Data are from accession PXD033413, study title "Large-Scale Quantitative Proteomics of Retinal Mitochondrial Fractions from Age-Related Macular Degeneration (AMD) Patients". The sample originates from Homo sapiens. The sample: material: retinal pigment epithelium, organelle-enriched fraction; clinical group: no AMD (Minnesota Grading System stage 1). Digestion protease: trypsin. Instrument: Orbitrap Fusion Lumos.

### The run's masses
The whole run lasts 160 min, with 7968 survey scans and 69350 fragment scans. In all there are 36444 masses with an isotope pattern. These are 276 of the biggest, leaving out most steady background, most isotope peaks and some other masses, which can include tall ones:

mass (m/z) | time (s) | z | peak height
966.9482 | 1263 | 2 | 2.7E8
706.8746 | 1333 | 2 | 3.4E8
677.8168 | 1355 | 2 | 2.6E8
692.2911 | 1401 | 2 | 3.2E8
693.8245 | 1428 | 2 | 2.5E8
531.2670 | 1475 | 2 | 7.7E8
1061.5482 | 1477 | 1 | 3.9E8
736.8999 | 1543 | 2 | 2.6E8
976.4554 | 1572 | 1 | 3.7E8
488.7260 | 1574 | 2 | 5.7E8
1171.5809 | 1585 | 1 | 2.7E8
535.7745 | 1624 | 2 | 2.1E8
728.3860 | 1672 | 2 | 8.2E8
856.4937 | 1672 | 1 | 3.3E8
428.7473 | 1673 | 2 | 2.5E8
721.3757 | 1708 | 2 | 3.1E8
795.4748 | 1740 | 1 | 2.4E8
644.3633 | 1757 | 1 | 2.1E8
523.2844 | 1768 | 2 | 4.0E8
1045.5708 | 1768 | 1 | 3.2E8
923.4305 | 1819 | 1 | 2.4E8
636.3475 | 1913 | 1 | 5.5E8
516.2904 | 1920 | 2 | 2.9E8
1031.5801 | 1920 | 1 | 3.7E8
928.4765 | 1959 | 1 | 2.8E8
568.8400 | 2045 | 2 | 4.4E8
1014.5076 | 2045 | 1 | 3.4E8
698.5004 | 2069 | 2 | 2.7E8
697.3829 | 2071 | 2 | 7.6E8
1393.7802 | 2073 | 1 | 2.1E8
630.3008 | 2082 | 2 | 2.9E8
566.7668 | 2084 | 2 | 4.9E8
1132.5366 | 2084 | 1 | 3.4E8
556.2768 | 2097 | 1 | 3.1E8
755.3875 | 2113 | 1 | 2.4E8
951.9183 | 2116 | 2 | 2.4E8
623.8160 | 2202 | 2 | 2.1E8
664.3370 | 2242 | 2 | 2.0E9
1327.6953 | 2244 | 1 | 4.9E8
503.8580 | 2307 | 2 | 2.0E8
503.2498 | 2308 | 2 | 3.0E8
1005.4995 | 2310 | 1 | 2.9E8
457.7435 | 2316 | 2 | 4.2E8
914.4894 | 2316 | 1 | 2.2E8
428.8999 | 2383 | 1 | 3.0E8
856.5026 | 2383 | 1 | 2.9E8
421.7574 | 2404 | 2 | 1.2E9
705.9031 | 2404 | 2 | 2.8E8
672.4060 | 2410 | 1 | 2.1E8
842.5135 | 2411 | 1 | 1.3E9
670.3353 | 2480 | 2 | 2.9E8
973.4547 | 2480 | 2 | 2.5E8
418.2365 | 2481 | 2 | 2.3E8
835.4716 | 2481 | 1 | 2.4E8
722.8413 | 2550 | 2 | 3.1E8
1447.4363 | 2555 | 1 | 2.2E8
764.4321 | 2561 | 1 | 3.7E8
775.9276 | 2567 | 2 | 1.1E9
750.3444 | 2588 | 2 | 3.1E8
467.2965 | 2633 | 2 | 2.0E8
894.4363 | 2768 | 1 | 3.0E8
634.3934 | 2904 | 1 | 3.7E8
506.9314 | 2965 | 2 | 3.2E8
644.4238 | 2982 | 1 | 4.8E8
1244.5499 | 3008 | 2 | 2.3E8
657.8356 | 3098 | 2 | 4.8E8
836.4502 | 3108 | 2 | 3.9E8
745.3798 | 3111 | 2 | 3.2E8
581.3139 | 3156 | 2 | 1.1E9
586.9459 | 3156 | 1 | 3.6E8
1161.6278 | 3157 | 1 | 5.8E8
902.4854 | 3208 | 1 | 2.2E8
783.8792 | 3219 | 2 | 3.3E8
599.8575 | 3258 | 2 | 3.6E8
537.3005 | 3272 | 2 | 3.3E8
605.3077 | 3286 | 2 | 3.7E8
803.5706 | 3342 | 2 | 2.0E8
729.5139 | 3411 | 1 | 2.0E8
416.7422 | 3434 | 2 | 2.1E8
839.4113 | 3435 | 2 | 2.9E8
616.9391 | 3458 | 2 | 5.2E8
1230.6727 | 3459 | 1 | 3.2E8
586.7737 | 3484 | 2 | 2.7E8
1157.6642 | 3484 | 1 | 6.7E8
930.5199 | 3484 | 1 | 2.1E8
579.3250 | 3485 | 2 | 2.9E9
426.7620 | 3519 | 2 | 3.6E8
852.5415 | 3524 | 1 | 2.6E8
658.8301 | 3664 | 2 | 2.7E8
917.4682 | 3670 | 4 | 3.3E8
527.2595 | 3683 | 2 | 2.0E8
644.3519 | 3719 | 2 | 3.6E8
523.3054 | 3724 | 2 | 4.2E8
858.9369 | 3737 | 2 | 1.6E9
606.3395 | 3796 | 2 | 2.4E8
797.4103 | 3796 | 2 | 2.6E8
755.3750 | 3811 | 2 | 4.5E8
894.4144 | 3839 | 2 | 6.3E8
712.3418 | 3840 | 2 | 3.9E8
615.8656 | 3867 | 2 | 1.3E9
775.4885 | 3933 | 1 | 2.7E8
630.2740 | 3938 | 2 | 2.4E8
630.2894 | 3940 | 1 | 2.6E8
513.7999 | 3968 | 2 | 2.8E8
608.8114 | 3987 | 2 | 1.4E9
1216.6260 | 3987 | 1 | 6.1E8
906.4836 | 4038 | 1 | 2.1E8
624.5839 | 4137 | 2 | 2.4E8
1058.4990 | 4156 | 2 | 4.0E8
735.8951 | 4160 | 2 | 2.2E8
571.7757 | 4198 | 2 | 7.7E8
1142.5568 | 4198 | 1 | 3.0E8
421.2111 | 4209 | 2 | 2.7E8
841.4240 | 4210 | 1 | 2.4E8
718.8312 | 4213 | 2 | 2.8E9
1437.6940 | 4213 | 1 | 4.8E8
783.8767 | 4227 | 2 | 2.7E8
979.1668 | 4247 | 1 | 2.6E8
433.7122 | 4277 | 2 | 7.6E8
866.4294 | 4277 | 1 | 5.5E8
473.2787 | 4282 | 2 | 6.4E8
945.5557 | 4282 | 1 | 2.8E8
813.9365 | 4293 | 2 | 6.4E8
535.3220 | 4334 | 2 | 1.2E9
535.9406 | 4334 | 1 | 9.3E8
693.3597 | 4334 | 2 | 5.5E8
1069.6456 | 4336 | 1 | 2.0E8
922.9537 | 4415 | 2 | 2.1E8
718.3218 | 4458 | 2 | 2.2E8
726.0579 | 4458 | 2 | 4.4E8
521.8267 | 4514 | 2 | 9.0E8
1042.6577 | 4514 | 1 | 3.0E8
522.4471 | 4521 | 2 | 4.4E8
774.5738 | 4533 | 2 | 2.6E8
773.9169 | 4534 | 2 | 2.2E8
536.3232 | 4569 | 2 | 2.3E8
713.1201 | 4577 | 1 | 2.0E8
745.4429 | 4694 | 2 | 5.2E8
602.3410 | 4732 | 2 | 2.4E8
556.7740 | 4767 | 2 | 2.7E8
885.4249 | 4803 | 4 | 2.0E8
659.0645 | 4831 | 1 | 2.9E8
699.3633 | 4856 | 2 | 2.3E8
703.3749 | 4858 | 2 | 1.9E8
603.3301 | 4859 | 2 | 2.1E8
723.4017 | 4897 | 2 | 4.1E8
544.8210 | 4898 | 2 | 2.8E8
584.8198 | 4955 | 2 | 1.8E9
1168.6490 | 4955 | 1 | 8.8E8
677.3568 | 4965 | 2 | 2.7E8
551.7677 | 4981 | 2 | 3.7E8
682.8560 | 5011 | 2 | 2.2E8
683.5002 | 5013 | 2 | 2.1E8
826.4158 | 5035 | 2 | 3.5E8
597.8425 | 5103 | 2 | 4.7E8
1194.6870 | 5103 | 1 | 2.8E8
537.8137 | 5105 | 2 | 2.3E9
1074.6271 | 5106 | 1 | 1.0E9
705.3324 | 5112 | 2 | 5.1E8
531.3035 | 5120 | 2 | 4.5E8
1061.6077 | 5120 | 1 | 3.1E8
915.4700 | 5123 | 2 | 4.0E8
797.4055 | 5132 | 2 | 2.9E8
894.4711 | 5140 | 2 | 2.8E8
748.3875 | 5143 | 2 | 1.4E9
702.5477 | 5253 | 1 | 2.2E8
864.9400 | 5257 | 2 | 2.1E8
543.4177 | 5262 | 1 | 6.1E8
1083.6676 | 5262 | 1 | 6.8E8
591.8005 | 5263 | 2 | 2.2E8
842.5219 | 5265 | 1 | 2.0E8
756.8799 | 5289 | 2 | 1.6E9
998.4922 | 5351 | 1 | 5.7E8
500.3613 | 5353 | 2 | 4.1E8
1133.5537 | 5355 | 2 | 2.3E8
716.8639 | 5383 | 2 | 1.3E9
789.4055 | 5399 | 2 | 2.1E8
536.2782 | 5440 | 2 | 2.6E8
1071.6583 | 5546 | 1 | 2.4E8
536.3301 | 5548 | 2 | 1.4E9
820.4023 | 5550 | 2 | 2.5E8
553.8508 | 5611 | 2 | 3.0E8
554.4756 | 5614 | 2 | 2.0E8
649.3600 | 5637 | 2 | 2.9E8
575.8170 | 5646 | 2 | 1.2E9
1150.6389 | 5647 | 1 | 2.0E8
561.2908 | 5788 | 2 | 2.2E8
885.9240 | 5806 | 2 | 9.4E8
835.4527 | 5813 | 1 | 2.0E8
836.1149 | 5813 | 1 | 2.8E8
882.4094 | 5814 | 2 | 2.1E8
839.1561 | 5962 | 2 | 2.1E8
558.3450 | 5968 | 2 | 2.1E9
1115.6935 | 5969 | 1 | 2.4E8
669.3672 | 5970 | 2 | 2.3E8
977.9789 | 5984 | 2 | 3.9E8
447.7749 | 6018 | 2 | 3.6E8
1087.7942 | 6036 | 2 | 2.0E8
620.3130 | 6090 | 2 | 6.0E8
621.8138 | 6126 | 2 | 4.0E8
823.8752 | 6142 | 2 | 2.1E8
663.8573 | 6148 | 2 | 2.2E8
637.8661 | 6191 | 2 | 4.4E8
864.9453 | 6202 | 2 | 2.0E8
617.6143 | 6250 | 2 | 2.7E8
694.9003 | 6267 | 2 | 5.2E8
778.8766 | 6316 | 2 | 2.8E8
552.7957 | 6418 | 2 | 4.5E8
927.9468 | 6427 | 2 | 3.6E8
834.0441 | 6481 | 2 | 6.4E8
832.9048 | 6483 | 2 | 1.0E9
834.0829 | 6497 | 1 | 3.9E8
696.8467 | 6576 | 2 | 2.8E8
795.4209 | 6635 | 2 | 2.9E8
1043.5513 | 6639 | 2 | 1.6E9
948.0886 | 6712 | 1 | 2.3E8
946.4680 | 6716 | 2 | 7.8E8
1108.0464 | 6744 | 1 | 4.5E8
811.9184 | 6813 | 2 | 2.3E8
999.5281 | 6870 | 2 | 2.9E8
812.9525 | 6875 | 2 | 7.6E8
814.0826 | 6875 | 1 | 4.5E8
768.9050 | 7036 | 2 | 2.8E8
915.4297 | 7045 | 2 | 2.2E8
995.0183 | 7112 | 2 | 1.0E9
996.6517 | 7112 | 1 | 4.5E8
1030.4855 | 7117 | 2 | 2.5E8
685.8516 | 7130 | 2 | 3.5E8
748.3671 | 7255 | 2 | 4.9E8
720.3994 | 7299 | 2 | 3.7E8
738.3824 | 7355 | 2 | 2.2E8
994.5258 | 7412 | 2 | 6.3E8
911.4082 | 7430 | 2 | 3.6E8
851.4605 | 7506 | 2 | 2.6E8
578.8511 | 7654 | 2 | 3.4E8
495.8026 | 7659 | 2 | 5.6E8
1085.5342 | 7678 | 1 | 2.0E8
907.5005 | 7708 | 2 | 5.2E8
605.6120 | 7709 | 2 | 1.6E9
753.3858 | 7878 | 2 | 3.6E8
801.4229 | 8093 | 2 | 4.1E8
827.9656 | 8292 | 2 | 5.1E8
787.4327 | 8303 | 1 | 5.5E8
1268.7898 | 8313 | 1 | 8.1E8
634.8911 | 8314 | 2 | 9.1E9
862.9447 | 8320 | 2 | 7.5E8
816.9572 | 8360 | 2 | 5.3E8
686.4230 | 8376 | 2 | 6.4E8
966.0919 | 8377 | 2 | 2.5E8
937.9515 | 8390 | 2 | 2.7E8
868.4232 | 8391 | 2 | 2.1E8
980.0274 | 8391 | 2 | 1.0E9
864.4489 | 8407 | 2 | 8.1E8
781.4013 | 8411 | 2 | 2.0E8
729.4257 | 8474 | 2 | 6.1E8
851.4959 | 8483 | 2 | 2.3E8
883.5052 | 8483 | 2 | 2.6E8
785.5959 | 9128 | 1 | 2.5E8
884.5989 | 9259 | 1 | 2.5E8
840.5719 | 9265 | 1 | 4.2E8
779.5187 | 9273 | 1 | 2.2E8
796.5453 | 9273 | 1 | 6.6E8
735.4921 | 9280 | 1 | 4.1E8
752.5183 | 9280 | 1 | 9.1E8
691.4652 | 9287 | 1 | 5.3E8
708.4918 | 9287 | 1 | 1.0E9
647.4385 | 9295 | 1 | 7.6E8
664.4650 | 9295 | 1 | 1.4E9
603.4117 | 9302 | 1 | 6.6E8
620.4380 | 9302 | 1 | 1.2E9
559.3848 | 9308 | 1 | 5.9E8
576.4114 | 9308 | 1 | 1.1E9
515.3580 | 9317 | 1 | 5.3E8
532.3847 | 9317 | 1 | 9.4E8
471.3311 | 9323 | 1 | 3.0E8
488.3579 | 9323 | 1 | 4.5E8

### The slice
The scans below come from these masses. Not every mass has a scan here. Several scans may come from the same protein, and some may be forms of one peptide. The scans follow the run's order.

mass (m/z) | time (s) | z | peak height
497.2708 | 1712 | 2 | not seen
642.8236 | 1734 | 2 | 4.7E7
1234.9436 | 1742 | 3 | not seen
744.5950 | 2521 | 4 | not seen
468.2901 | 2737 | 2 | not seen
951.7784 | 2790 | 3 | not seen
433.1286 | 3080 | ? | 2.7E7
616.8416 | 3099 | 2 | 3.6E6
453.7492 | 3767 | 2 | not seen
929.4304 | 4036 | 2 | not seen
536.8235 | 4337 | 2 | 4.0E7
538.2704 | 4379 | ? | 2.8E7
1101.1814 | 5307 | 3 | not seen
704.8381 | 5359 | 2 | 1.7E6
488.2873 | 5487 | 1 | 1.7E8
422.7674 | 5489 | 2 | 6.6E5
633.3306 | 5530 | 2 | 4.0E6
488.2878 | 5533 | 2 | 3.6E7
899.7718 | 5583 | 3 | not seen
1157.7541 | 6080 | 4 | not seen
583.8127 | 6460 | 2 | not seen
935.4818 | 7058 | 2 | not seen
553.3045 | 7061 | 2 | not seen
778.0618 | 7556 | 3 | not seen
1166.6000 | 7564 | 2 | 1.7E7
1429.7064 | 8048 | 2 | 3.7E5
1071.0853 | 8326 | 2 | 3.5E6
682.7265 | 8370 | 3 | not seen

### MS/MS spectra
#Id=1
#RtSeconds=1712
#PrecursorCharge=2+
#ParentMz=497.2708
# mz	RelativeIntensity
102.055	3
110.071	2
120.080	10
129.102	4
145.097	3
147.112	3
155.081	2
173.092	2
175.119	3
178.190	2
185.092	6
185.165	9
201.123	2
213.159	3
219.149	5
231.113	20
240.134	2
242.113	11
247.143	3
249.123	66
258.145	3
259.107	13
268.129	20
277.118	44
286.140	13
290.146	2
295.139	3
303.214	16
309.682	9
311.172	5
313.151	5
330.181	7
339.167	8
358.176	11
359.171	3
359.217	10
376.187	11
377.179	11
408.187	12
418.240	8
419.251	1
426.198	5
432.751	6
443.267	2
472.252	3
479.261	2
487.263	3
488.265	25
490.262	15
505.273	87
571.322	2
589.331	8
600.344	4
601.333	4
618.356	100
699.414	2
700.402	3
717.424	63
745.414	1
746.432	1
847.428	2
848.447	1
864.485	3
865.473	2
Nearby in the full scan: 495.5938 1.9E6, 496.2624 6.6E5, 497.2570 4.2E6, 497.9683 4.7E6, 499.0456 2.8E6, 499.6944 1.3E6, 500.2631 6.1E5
Leading candidate: EFVISDRK (confidence 0.99)
Annotation: 147.11 [y1], 303.21 [y2], 418.24 [y3], 505.27 [y4], 618.36 [y5], 309.68 [y5(2+)], 717.42 [y6], 359.22 [y6(2+)], 864.49 [y7], 432.75 [y7(2+)], 277.12 [b2], 376.19 [b3], 847.43 [b7], 129.10 [y1-H2O], 487.26 [y4-H2O], 600.34 [y5-H2O], 601.33 [y5-NH3], 699.41 [y6-H2O], 700.40 [y6-NH3], 259.11 [b2-H2O], 358.18 [b3-H2O], 102.06 [a1], 249.12 [a2], 488.27 [prec-H2O(2+)], 185.17 [internal VI-CO], 201.12 [internal IS], 213.16 [internal VI], 219.15 [internal FV-CO], 247.14 [internal FV], 472.25 [internal ISDR], 120.08 [immonium F]

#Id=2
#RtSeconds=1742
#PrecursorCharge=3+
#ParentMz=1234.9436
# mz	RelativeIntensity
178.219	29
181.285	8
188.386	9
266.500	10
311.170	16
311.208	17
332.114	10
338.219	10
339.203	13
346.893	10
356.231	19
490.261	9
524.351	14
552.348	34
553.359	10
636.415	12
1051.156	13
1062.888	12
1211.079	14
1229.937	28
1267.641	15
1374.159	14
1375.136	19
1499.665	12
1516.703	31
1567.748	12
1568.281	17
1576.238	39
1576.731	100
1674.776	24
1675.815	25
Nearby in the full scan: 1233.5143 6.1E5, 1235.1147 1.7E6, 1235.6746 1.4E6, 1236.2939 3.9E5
Leading candidate: KLNPVPGSYPTQSC(+71.04)HPHLSPSHPVSQTQHASGQK (confidence 0.35) or another sequence or form (confidence 0.65)
Annotation: 490.26 [y5], 1267.64 [y12], 1675.82 [y16], 1211.08 [y22(2+)], 1374.16 [y25(2+)], 1576.24 [y29(2+)], 356.23 [b3], 552.35 [b5], 1567.75 [y29-NH3(2+)], 338.22 [b3-H2O], 339.20 [b3-NH3], 311.17 [internal NPV], 1576.73 [y29(2+) iso1]

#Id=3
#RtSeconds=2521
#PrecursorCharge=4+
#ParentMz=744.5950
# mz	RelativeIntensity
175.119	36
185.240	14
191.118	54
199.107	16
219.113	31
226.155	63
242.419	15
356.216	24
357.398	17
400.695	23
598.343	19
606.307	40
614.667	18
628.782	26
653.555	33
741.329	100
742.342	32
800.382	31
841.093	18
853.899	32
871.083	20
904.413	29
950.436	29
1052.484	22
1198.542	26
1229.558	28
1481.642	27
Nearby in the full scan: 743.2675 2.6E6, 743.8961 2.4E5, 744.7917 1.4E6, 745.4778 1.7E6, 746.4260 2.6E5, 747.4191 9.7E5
Leading candidate: AFFPGHGGC(+57.02)PLQPKPEGPGEDGHC(+57.02)ATVR (confidence 0.90)
Annotation: 175.12 [y1], 606.31 [y5], 800.38 [y7], 400.70 [y7(2+)], 1481.64 [y14], 741.33 [y14(2+)], 853.90 [y16(2+)], 219.11 [b2], 191.12 [a2], 226.16 [internal PK]

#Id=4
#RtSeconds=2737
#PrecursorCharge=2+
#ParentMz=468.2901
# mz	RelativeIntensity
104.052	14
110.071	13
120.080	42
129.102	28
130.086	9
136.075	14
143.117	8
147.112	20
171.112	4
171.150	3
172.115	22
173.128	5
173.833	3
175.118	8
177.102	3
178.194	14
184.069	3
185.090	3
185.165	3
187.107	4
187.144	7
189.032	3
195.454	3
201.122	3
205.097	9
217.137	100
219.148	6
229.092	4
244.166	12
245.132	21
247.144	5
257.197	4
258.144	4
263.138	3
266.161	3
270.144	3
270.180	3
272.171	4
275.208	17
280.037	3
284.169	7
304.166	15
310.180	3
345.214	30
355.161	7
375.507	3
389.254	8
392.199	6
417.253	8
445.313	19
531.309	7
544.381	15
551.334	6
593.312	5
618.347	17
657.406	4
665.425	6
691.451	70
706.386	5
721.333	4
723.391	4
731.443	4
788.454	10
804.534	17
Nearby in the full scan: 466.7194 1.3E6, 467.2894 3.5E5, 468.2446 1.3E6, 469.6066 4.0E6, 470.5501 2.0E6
Leading candidate: MIFVGIKK (confidence 0.99)
Annotation: 147.11 [y1], 275.21 [y2], 445.31 [y4], 544.38 [y5], 691.45 [y6], 804.53 [y7], 245.13 [b2], 392.20 [b3], 129.10 [y1-H2O], 130.09 [y1-NH3], 257.20 [y2-H2O], 217.14 [a2], 143.12 [internal GI-CO], 171.11 [internal GI], 219.15 [internal FV-CO], 247.14 [internal FV], 270.18 [internal VGI], 304.17 [internal FVG], 104.05 [immonium M], 120.08 [immonium F]

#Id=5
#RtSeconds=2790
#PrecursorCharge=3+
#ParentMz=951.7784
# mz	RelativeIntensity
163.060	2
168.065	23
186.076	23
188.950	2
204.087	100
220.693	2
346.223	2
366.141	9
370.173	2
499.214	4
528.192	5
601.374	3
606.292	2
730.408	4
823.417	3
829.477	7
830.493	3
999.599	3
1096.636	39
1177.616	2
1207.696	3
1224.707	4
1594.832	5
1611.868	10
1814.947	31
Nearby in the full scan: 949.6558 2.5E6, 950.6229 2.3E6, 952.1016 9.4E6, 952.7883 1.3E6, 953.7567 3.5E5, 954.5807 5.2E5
Leading candidate: ANTTQPGIVEGGQVLK with an N-glycan of about 1241 Da, composition not settled (confidence 0.90)
Annotation: 601.37 [y6], 730.41 [y7], 829.48 [y8], 999.60 [y10], 1096.64 [y11], 1224.71 [y12], 370.17 [b4-H2O], 499.21 [b5-NH3], 168.07 [HexNAc-2H2O], 186.08 [HexNAc-H2O], 204.09 [HexNAc], 366.14 [HexHexNAc], 528.19 [Hex2HexNAc], 1611.87 [Y0], 1814.95 [Y1]

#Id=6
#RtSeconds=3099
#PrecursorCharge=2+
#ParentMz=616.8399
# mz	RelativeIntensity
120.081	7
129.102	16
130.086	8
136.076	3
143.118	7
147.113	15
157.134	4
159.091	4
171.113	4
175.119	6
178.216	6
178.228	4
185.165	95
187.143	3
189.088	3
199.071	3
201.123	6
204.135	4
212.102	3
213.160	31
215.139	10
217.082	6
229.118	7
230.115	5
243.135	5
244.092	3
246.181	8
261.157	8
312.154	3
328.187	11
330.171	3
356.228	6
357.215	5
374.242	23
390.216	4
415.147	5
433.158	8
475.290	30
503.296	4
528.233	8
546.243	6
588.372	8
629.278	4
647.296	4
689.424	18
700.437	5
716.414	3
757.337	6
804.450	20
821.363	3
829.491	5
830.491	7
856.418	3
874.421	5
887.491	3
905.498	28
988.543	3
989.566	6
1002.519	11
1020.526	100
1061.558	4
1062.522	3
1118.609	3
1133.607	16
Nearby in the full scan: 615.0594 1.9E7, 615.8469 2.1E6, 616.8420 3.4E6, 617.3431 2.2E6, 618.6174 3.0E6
Leading candidate: VLDTDTITQVK (confidence 0.99)
Annotation: 147.11 [y1], 246.18 [y2], 374.24 [y3], 475.29 [y4], 588.37 [y5], 689.42 [y6], 804.45 [y7], 905.50 [y8], 1020.53 [y9], 1133.61 [y10], 213.16 [b2], 328.19 [b3], 129.10 [y1-H2O], 130.09 [y1-NH3], 356.23 [y3-H2O], 357.22 [y3-NH3], 887.49 [y8-H2O], 1002.52 [y9-H2O], 185.17 [a2], 187.14 [internal TI-CO], 189.09 [internal DT-CO], 199.07 [internal DT-H2O], 201.12 [internal LD-CO], 212.10 [internal TQ-H2O], 215.14 [internal TI], 217.08 [internal DT], 229.12 [internal LD], 230.12 [internal TQ], 433.16 [internal DTDT]

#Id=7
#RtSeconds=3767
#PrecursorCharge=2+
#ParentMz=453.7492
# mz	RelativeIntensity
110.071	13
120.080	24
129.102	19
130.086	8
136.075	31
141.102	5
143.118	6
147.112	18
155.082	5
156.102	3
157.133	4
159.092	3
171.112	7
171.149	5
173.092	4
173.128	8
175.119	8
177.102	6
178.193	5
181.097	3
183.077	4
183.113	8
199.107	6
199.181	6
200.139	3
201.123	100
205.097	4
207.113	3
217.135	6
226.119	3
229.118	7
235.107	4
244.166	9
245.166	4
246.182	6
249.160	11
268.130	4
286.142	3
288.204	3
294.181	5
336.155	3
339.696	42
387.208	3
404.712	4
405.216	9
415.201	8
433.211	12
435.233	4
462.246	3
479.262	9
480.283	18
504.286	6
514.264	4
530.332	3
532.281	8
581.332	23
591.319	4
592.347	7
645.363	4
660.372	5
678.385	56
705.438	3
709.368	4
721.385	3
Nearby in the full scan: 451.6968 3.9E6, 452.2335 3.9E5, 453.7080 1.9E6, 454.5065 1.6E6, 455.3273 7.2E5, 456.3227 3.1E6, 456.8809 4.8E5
Leading candidate: DLPTSFVK (confidence 0.99)
Annotation: 147.11 [y1], 246.18 [y2], 480.28 [y4], 581.33 [y5], 678.39 [y6], 339.70 [y6(2+)], 229.12 [b2], 129.10 [y1-H2O], 130.09 [y1-NH3], 660.37 [y6-H2O], 201.12 [a2], 171.11 [internal PT-CO], 181.10 [internal PT-H2O], 199.11 [internal PT], 207.11 [internal SF-CO], 235.11 [internal SF], 268.13 [internal PTS-H2O], 286.14 [internal PTS], 336.16 [internal TSF], 433.21 [internal PTSF], 532.28 [internal PTSFV], 120.08 [immonium F]

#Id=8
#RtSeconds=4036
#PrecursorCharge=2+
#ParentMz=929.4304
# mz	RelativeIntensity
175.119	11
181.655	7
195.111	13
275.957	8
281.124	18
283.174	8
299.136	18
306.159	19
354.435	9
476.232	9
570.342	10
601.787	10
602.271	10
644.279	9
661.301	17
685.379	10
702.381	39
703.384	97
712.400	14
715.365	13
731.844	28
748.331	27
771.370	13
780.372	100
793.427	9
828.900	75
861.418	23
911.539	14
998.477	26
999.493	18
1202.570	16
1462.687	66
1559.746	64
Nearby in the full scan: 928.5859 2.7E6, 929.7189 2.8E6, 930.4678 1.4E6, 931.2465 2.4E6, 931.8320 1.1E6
Leading candidate: NSPPPYGFHLSPEEMR (confidence 0.99)
Annotation: 175.12 [y1], 306.16 [y2], 661.30 [y5], 748.33 [y6], 861.42 [y7], 998.48 [y8], 1202.57 [y10], 601.79 [y10(2+)], 1462.69 [y12], 731.84 [y12(2+)], 1559.75 [y13], 780.37 [y13(2+)], 828.90 [y14(2+)], 299.14 [b3], 644.28 [y5-NH3], 771.37 [y13-H2O(2+)], 281.12 [b3-H2O], 602.27 [internal PYGFH]

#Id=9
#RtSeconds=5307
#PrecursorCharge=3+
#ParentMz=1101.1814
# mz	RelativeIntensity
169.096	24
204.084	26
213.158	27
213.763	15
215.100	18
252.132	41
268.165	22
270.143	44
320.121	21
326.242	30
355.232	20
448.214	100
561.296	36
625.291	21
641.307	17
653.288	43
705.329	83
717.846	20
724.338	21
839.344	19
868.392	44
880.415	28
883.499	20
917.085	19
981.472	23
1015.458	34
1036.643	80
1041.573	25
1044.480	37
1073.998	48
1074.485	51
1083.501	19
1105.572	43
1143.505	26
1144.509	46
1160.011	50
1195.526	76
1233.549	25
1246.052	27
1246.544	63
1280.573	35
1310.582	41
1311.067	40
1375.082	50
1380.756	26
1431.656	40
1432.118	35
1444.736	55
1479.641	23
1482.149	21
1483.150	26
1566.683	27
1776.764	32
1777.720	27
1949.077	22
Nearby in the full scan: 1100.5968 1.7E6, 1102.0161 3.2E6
Leading candidate: GLPATLEETAGDSGLIHC(+57.02)QAHQFYPSMSQR (confidence 0.99)
Annotation: 705.33 [y6], 868.39 [y7], 1015.46 [y8], 1143.51 [y9], 1280.57 [y10], 1479.64 [y12], 1776.76 [y14], 1074.00 [y18(2+)], 1160.01 [y20(2+)], 1195.53 [y21(2+)], 1246.05 [y22(2+)], 1310.58 [y23(2+)], 1375.08 [y24(2+)], 1431.66 [y25(2+)], 1482.15 [y26(2+)], 1044.48 [y28(3+)], 268.17 [b3], 252.13 [internal PAT-H2O], 270.14 [internal PAT], 641.31 [internal PATLEE], 1246.54 [y22(2+) iso1]

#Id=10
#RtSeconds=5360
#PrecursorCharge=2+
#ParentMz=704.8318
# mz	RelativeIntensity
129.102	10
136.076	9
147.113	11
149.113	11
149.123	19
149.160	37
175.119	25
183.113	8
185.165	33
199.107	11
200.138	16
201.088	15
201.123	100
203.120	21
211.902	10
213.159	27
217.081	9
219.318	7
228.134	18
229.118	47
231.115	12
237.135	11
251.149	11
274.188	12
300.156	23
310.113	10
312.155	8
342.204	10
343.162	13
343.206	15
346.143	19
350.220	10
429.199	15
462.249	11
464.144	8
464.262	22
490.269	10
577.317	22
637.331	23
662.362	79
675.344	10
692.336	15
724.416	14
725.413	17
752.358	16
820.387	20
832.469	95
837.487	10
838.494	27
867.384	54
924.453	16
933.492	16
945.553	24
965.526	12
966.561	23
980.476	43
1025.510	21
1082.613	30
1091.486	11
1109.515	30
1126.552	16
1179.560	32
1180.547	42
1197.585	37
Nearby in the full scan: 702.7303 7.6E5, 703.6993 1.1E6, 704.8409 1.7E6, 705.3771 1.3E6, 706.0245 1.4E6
Leading candidate: DIAEIDDFSEVR (confidence 0.99)
Annotation: 175.12 [y1], 274.19 [y2], 490.27 [y4], 637.33 [y5], 752.36 [y6], 867.38 [y7], 980.48 [y8], 1109.52 [y9], 1180.55 [y10], 229.12 [b2], 300.16 [b3], 429.20 [b4], 201.12 [a2]
Likely also present: VLATTFDPYLGGR, 2+, precursor 705.37. Ions: 213.16 [b2], 662.36 [y6], 924.45 [y8], 1025.51 [y9], 1126.55 [y10], 1197.59 [y11]

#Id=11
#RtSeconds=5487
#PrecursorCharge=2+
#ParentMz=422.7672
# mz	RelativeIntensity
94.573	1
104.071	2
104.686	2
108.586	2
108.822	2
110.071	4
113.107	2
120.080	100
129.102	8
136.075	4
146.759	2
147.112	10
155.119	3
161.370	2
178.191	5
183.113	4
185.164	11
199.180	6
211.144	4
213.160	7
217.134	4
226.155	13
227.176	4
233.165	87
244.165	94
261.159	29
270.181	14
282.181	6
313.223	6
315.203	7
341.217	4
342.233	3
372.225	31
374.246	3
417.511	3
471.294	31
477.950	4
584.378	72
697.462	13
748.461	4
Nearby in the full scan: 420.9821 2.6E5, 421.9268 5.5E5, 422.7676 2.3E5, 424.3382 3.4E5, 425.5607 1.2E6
Leading candidate: FLLVGAPK (confidence 0.99)
Annotation: 147.11 [y1], 244.17 [y2], 315.20 [y3], 372.23 [y4], 471.29 [y5], 584.38 [y6], 697.46 [y7], 261.16 [b2], 374.25 [b3], 129.10 [y1-H2O], 226.16 [y2-H2O], 233.17 [a2], 185.16 [internal LV-CO], 199.18 [internal LL-CO], 213.16 [internal LV], 227.18 [internal LL], 270.18 [internal LVG], 341.22 [internal LVGA], 120.08 [immonium F]

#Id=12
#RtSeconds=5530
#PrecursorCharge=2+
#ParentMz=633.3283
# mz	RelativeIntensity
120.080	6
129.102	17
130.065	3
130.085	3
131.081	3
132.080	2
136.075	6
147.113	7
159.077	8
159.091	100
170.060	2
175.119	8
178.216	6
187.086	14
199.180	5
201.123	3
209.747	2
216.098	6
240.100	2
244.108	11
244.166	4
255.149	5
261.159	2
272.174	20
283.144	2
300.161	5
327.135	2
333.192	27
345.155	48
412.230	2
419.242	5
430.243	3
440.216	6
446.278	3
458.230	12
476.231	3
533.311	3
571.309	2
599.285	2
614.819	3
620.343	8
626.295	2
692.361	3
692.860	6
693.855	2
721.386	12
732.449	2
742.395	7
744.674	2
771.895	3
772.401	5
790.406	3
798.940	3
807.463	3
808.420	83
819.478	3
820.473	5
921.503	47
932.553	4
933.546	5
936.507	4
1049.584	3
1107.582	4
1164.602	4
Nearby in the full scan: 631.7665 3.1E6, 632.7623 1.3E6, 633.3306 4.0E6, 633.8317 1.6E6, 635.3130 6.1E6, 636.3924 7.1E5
Leading candidate: TGWISTSSIWK (confidence 0.99)
Annotation: 147.11 [y1], 333.19 [y2], 446.28 [y3], 533.31 [y4], 620.34 [y5], 721.39 [y6], 808.42 [y7], 921.50 [y8], 1107.58 [y9], 1164.60 [y10], 159.08 [b2], 345.16 [b3], 129.10 [y1-H2O], 130.09 [y1-NH3], 790.41 [y7-H2O], 131.08 [a2], 201.12 [internal IS], 244.11 [internal GW], 159.09 [immonium W]

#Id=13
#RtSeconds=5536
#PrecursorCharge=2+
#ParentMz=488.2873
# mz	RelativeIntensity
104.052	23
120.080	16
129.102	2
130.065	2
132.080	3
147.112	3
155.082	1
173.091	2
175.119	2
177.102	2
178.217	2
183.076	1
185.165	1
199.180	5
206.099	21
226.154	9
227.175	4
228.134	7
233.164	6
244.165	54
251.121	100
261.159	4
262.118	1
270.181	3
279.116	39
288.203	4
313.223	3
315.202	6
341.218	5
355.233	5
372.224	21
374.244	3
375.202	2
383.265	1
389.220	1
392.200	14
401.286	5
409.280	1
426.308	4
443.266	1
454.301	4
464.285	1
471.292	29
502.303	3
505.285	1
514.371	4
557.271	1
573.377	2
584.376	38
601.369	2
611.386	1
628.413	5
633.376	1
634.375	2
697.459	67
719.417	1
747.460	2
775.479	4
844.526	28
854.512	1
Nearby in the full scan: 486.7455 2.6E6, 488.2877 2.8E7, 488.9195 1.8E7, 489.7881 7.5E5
Compared with scan 11, this peptide measures about 131.04 Da heavier. Shared peaks include that scan's y1, y2, y3, y4, y5, y6 and y7. Moved by the same mass: that scan's b2 to 392.20 (b3 here), b3 to 505.29 (b4 here).
Leading candidate: MFLLVGAPK (confidence 0.99)
Annotation: 147.11 [y1], 244.17 [y2], 315.20 [y3], 372.22 [y4], 471.29 [y5], 584.38 [y6], 697.46 [y7], 844.53 [y8], 279.12 [b2], 392.20 [b3], 505.29 [b4], 129.10 [y1-H2O], 226.15 [y2-H2O], 251.12 [a2], 199.18 [internal LL-CO], 227.18 [internal LL], 228.13 [internal VGA], 233.16 [internal FL-CO], 261.16 [internal FL], 270.18 [internal LVG], 341.22 [internal LVGA], 374.24 [internal FLL], 383.27 [internal LLVG], 104.05 [immonium M], 120.08 [immonium F]

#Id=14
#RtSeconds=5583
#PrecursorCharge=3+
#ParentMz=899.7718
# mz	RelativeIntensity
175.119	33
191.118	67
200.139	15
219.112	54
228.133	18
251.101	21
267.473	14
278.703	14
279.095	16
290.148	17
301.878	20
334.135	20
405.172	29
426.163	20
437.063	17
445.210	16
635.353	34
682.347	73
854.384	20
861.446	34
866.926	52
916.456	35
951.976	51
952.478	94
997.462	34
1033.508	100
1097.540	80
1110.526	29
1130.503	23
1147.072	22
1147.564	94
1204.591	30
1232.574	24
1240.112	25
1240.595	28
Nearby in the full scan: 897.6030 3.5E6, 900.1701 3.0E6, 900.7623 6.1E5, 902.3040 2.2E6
Leading candidate: AFADVQYAVSVASRPC(+57.02)NPEPSLYR (confidence 0.99)
Annotation: 175.12 [y1], 635.35 [y5], 861.45 [y7], 1232.57 [y10], 866.93 [y15(2+)], 916.46 [y16(2+)], 951.98 [y17(2+)], 1033.51 [y18(2+)], 1097.54 [y19(2+)], 1147.07 [y20(2+)], 1204.59 [y21(2+)], 1240.11 [y22(2+)], 219.11 [b2], 290.15 [b3], 405.17 [b4], 191.12 [a2], 200.14 [internal VQ-CO], 228.13 [internal VQ], 952.48 [y17(2+) iso1]

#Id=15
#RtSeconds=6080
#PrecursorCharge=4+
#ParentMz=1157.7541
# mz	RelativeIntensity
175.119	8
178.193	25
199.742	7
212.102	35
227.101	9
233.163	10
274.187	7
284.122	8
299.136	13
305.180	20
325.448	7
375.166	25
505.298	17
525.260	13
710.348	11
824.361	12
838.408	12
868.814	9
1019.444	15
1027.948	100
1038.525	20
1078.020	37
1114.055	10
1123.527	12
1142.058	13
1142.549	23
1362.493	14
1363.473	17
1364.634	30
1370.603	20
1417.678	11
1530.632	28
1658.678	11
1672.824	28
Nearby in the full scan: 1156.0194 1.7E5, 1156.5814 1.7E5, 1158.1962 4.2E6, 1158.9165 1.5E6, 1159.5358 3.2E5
Leading candidate: unidentified

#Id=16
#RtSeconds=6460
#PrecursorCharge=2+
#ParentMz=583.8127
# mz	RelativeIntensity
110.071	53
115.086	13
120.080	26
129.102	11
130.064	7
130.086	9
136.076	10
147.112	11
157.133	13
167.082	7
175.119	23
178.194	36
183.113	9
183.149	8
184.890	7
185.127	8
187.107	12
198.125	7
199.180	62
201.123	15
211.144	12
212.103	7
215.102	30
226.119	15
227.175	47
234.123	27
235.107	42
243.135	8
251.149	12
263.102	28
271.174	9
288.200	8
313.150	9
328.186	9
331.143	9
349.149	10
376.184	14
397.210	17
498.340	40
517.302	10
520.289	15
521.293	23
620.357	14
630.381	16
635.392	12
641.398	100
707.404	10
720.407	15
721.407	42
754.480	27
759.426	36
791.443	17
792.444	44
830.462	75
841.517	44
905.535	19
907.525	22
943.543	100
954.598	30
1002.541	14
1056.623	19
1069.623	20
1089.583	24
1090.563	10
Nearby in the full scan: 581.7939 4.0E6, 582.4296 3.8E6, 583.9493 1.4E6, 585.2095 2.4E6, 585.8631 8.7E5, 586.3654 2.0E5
Leading candidate: DFLATVPTFR (confidence 0.90)
Annotation: 175.12 [y1], 520.29 [y4], 720.41 [y6], 791.44 [y7], 263.10 [b2], 376.18 [b3], 517.30 [y9-H2O(2+)], 235.11 [a2], 120.08 [immonium F]

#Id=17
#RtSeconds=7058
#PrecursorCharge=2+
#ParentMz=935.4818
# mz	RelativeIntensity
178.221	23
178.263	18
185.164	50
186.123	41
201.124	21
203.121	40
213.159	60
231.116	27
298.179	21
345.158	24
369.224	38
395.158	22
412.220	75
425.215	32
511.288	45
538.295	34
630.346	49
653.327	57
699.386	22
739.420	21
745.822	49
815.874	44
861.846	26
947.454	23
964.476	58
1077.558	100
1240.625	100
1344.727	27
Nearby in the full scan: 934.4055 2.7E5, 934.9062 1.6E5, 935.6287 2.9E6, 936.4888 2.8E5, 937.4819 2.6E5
Leading candidate: SLSHIDPDVLYPSLNVT (confidence 0.90)
Annotation: 630.35 [y6], 201.12 [b2], 425.22 [b4], 538.30 [b5], 653.33 [b6], 964.48 [b9], 1077.56 [b10], 1240.63 [b11], 298.18 [internal PSL], 412.22 [internal PSLN], 511.29 [internal PSLNV]

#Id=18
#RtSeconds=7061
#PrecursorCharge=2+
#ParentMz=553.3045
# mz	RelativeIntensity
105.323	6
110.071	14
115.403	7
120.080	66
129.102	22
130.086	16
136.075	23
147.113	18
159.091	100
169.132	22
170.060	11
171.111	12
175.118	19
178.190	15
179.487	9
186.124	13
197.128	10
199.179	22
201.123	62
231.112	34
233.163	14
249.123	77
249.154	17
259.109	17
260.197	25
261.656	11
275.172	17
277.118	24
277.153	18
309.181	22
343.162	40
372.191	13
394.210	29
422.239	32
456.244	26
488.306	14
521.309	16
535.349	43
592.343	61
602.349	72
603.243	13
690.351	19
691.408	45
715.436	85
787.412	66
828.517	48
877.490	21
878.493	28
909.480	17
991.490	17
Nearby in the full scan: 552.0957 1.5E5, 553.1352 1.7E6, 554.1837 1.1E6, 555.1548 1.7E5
Leading candidate: DLWVAVFQK (confidence 0.99)
Annotation: 147.11 [y1], 275.17 [y2], 422.24 [y3], 521.31 [y4], 592.34 [y5], 691.41 [y6], 877.49 [y7], 129.10 [y1-H2O], 130.09 [y1-NH3], 201.12 [a2], 120.08 [immonium F], 159.09 [immonium W]
Likely also present: EFIINDILK, 2+, precursor 552.82. Ions: 260.20 [y2], 277.12 [b2], 488.31 [y4], 602.35 [y5], 715.44 [y6], 828.52 [y7]

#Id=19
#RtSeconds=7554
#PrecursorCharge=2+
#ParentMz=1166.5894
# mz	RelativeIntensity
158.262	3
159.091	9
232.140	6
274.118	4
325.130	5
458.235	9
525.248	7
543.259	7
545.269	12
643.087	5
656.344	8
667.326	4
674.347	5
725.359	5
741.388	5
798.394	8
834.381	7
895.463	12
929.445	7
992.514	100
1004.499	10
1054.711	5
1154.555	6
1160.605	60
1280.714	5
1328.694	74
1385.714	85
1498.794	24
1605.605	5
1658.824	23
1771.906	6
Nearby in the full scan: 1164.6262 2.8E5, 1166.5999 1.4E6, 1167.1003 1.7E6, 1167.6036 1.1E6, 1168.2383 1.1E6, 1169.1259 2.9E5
Leading candidate: SLWSSLC(+57.02)LGPAPAPPGPVSPEGR (confidence 0.99)
Annotation: 232.14 [y2], 458.24 [y4], 545.27 [y5], 741.39 [y7], 895.46 [y9], 992.51 [y10], 1160.61 [y12], 1328.69 [y14], 1385.71 [y15], 1498.79 [y16], 1658.82 [y17], 1771.91 [y18], 674.35 [b6], 834.38 [b7], 543.26 [b5-H2O], 656.34 [b6-H2O], 929.45 [b8-H2O], 1154.56 [b11-H2O], 274.12 [internal WS], 159.09 [immonium W]

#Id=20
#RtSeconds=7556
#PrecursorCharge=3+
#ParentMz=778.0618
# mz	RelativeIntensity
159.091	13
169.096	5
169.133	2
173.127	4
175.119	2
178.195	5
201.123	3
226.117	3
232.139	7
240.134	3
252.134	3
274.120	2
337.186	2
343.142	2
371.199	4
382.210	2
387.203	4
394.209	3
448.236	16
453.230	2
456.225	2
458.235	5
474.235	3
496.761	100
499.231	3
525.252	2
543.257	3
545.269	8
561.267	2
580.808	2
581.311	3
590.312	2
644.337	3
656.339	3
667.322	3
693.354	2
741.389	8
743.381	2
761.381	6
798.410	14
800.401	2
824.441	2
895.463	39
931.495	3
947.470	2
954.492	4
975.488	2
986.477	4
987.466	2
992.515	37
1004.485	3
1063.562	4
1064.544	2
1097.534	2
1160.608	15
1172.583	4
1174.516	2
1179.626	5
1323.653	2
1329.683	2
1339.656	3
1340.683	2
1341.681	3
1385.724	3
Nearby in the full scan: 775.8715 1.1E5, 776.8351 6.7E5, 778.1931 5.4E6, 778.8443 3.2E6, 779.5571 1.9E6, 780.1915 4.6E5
The same neutral mass as scan 19, in a different charge state and at about the same time. Recurring here: scan 19's y2, y4, y5, y7, y9, y10, y12 and y15.
Leading candidate: SLWSSLC(+57.02)LGPAPAPPGPVSPEGR (confidence 0.99)
Annotation: 175.12 [y1], 232.14 [y2], 458.24 [y4], 545.27 [y5], 644.34 [y6], 741.39 [y7], 371.20 [y7(2+)], 798.41 [y8], 895.46 [y9], 448.24 [y9(2+)], 992.52 [y10], 496.76 [y10(2+)], 1063.56 [y11], 1160.61 [y12], 580.81 [y12(2+)], 1385.72 [y15], 693.35 [y15(2+)], 201.12 [b2], 387.20 [b3], 474.24 [b4], 561.27 [b5], 947.47 [b8], 1004.49 [b9], 1172.58 [b11], 1340.68 [b13], 975.49 [y10-NH3], 456.23 [b4-H2O], 543.26 [b5-H2O], 656.34 [b6-H2O], 986.48 [b9-H2O], 173.13 [a2], 169.10 [internal PA], 226.12 [internal GPA], 240.13 [internal APA], 252.13 [internal PPG], 274.12 [internal WS], 337.19 [internal PAPA], 159.09 [immonium W], 581.31 [y12(2+) iso1], 1341.68 [b13 iso1]

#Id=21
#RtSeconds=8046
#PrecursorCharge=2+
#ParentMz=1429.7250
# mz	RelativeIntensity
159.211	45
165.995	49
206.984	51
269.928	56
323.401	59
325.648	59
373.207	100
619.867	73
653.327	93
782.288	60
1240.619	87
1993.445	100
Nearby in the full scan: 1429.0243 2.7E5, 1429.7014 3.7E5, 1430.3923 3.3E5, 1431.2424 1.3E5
Leading candidate: SLSHIDPDVLYPSLNVTSFDSVVPEK (confidence 0.60) or another sequence or form (confidence 0.40)
Annotation: 373.21 [y3], 653.33 [b6], 1240.62 [b11]

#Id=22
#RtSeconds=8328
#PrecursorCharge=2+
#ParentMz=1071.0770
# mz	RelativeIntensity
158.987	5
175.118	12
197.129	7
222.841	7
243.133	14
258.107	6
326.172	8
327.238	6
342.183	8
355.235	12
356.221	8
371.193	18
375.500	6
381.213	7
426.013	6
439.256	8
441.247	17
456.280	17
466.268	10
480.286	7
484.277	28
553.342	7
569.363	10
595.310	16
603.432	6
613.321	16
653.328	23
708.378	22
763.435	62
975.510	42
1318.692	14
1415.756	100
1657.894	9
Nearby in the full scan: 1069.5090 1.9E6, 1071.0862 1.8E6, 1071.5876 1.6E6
Leading candidate: LEAGLIEPPFVPDPSVVYAK (confidence 0.85) or another sequence or form (confidence 0.15)
Annotation: 381.21 [y3], 480.29 [y4], 763.44 [y7], 975.51 [y9], 1318.69 [y12], 1415.76 [y13], 708.38 [y13(2+)], 1657.89 [y15], 243.13 [b2], 371.19 [b4], 484.28 [b5], 466.27 [b5-H2O], 456.28 [a5], 197.13 [internal VP], 258.11 [internal EAG], 342.18 [internal PPF], 355.24 [internal AGLI], 441.25 [internal PPFV], 595.31 [internal PDPSVV], 653.33 [internal PPFVPD]

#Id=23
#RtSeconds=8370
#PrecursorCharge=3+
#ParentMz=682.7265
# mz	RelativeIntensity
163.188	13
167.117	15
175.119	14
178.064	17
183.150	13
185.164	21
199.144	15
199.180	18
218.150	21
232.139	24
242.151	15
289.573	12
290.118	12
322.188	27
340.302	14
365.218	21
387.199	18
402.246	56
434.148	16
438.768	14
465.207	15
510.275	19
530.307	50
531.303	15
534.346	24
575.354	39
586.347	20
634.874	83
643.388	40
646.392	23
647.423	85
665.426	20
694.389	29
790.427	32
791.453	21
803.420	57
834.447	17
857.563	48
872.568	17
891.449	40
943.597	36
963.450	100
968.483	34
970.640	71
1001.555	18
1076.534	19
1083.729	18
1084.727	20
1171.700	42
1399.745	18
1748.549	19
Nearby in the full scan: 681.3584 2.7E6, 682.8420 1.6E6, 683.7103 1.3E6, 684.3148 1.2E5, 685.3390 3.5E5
Leading candidate: VIIAHLPLLIC(+57.02)C(+57.02)LQGLGR (confidence 0.99)
Annotation: 175.12 [y1], 232.14 [y2], 402.25 [y4], 530.31 [y5], 643.39 [y6], 803.42 [y7], 963.45 [y8], 1076.53 [y9], 1399.75 [y12], 534.35 [b5], 647.42 [b6], 857.56 [b8], 970.64 [b9], 1083.73 [b10], 185.16 [a2], 242.15 [internal LQ], 322.19 [internal IAH], 1084.73 [b10 iso1]

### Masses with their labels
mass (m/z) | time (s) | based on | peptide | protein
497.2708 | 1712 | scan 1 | EFVISDRK | COTL1
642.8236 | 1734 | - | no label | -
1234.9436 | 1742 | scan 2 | KLNPVPGSYPTQSC(+71.04)HPHLSPSHPVSQTQHASGQK (only a guess) | RHBDD2, if the peptide is right
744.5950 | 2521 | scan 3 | AFFPGHGGC(+57.02)PLQPKPEGPGEDGHC(+57.02)ATVR | PLXNB3
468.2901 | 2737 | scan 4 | MIFVGIKK | CYCS
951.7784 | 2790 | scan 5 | ANTTQPGIVEGGQVLK plus an N-glycan near 1241 Da; its composition is open | ITGAV
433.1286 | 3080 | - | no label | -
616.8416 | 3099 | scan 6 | VLDTDTITQVK | PLXNB3
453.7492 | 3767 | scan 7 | DLPTSFVK | PI4KA
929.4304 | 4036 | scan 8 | NSPPPYGFHLSPEEMR | RHBDD1
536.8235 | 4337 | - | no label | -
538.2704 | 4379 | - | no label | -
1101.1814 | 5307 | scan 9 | GLPATLEETAGDSGLIHC(+57.02)QAHQFYPSMSQR | PLXNB3
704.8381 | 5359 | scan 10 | DIAEIDDFSEVR | GRK7
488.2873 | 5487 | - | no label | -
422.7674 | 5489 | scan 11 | FLLVGAPK | ITGAV
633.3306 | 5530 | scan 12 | TGWISTSSIWK | IARS2
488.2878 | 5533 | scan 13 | MFLLVGAPK | ITGAV
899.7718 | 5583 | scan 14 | AFADVQYAVSVASRPC(+57.02)NPEPSLYR | PLXNB3
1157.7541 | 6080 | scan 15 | no label | -
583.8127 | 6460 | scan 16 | DFLATVPTFR | GRK7
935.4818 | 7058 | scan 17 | SLSHIDPDVLYPSLNVT | ALG2
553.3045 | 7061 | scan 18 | DLWVAVFQK | TRAPPC6A
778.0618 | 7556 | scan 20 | SLWSSLC(+57.02)LGPAPAPPGPVSPEGR | ADPGK
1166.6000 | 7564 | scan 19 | SLWSSLC(+57.02)LGPAPAPPGPVSPEGR | ADPGK
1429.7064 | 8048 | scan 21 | SLSHIDPDVLYPSLNVTSFDSVVPEK (uncertain) | ALG2, if the peptide is right
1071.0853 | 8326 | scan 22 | LEAGLIEPPFVPDPSVVYAK | GRK7
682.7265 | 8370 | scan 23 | VIIAHLPLLIC(+57.02)C(+57.02)LQGLGR | PI4KA

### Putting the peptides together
- Scans 3, 6, 9 and 14: 4 peptides of Plexin-B3 (PLXNB3, Q9ULL4). These scans cover residues 730-759, 863-886, 1340-1367 and 1542-1552 of its 1909 residues.
- Scans 5, 11 and 13: 3 peptides of Integrin alpha-V (ITGAV, P06756). These scans cover residues 64-88 of its 1048 residues.
- Scans 7 and 23: 2 peptides of Phosphatidylinositol 4-kinase alpha (PI4KA, P42356). These scans cover residues 390-397 and 474-491 of its 2102 residues.
- Scans 10, 16 and 22: 3 peptides of Rhodopsin kinase GRK7 (GRK7, Q8WTQ7). These scans cover residues 72-81 and 462-493 of its 553 residues.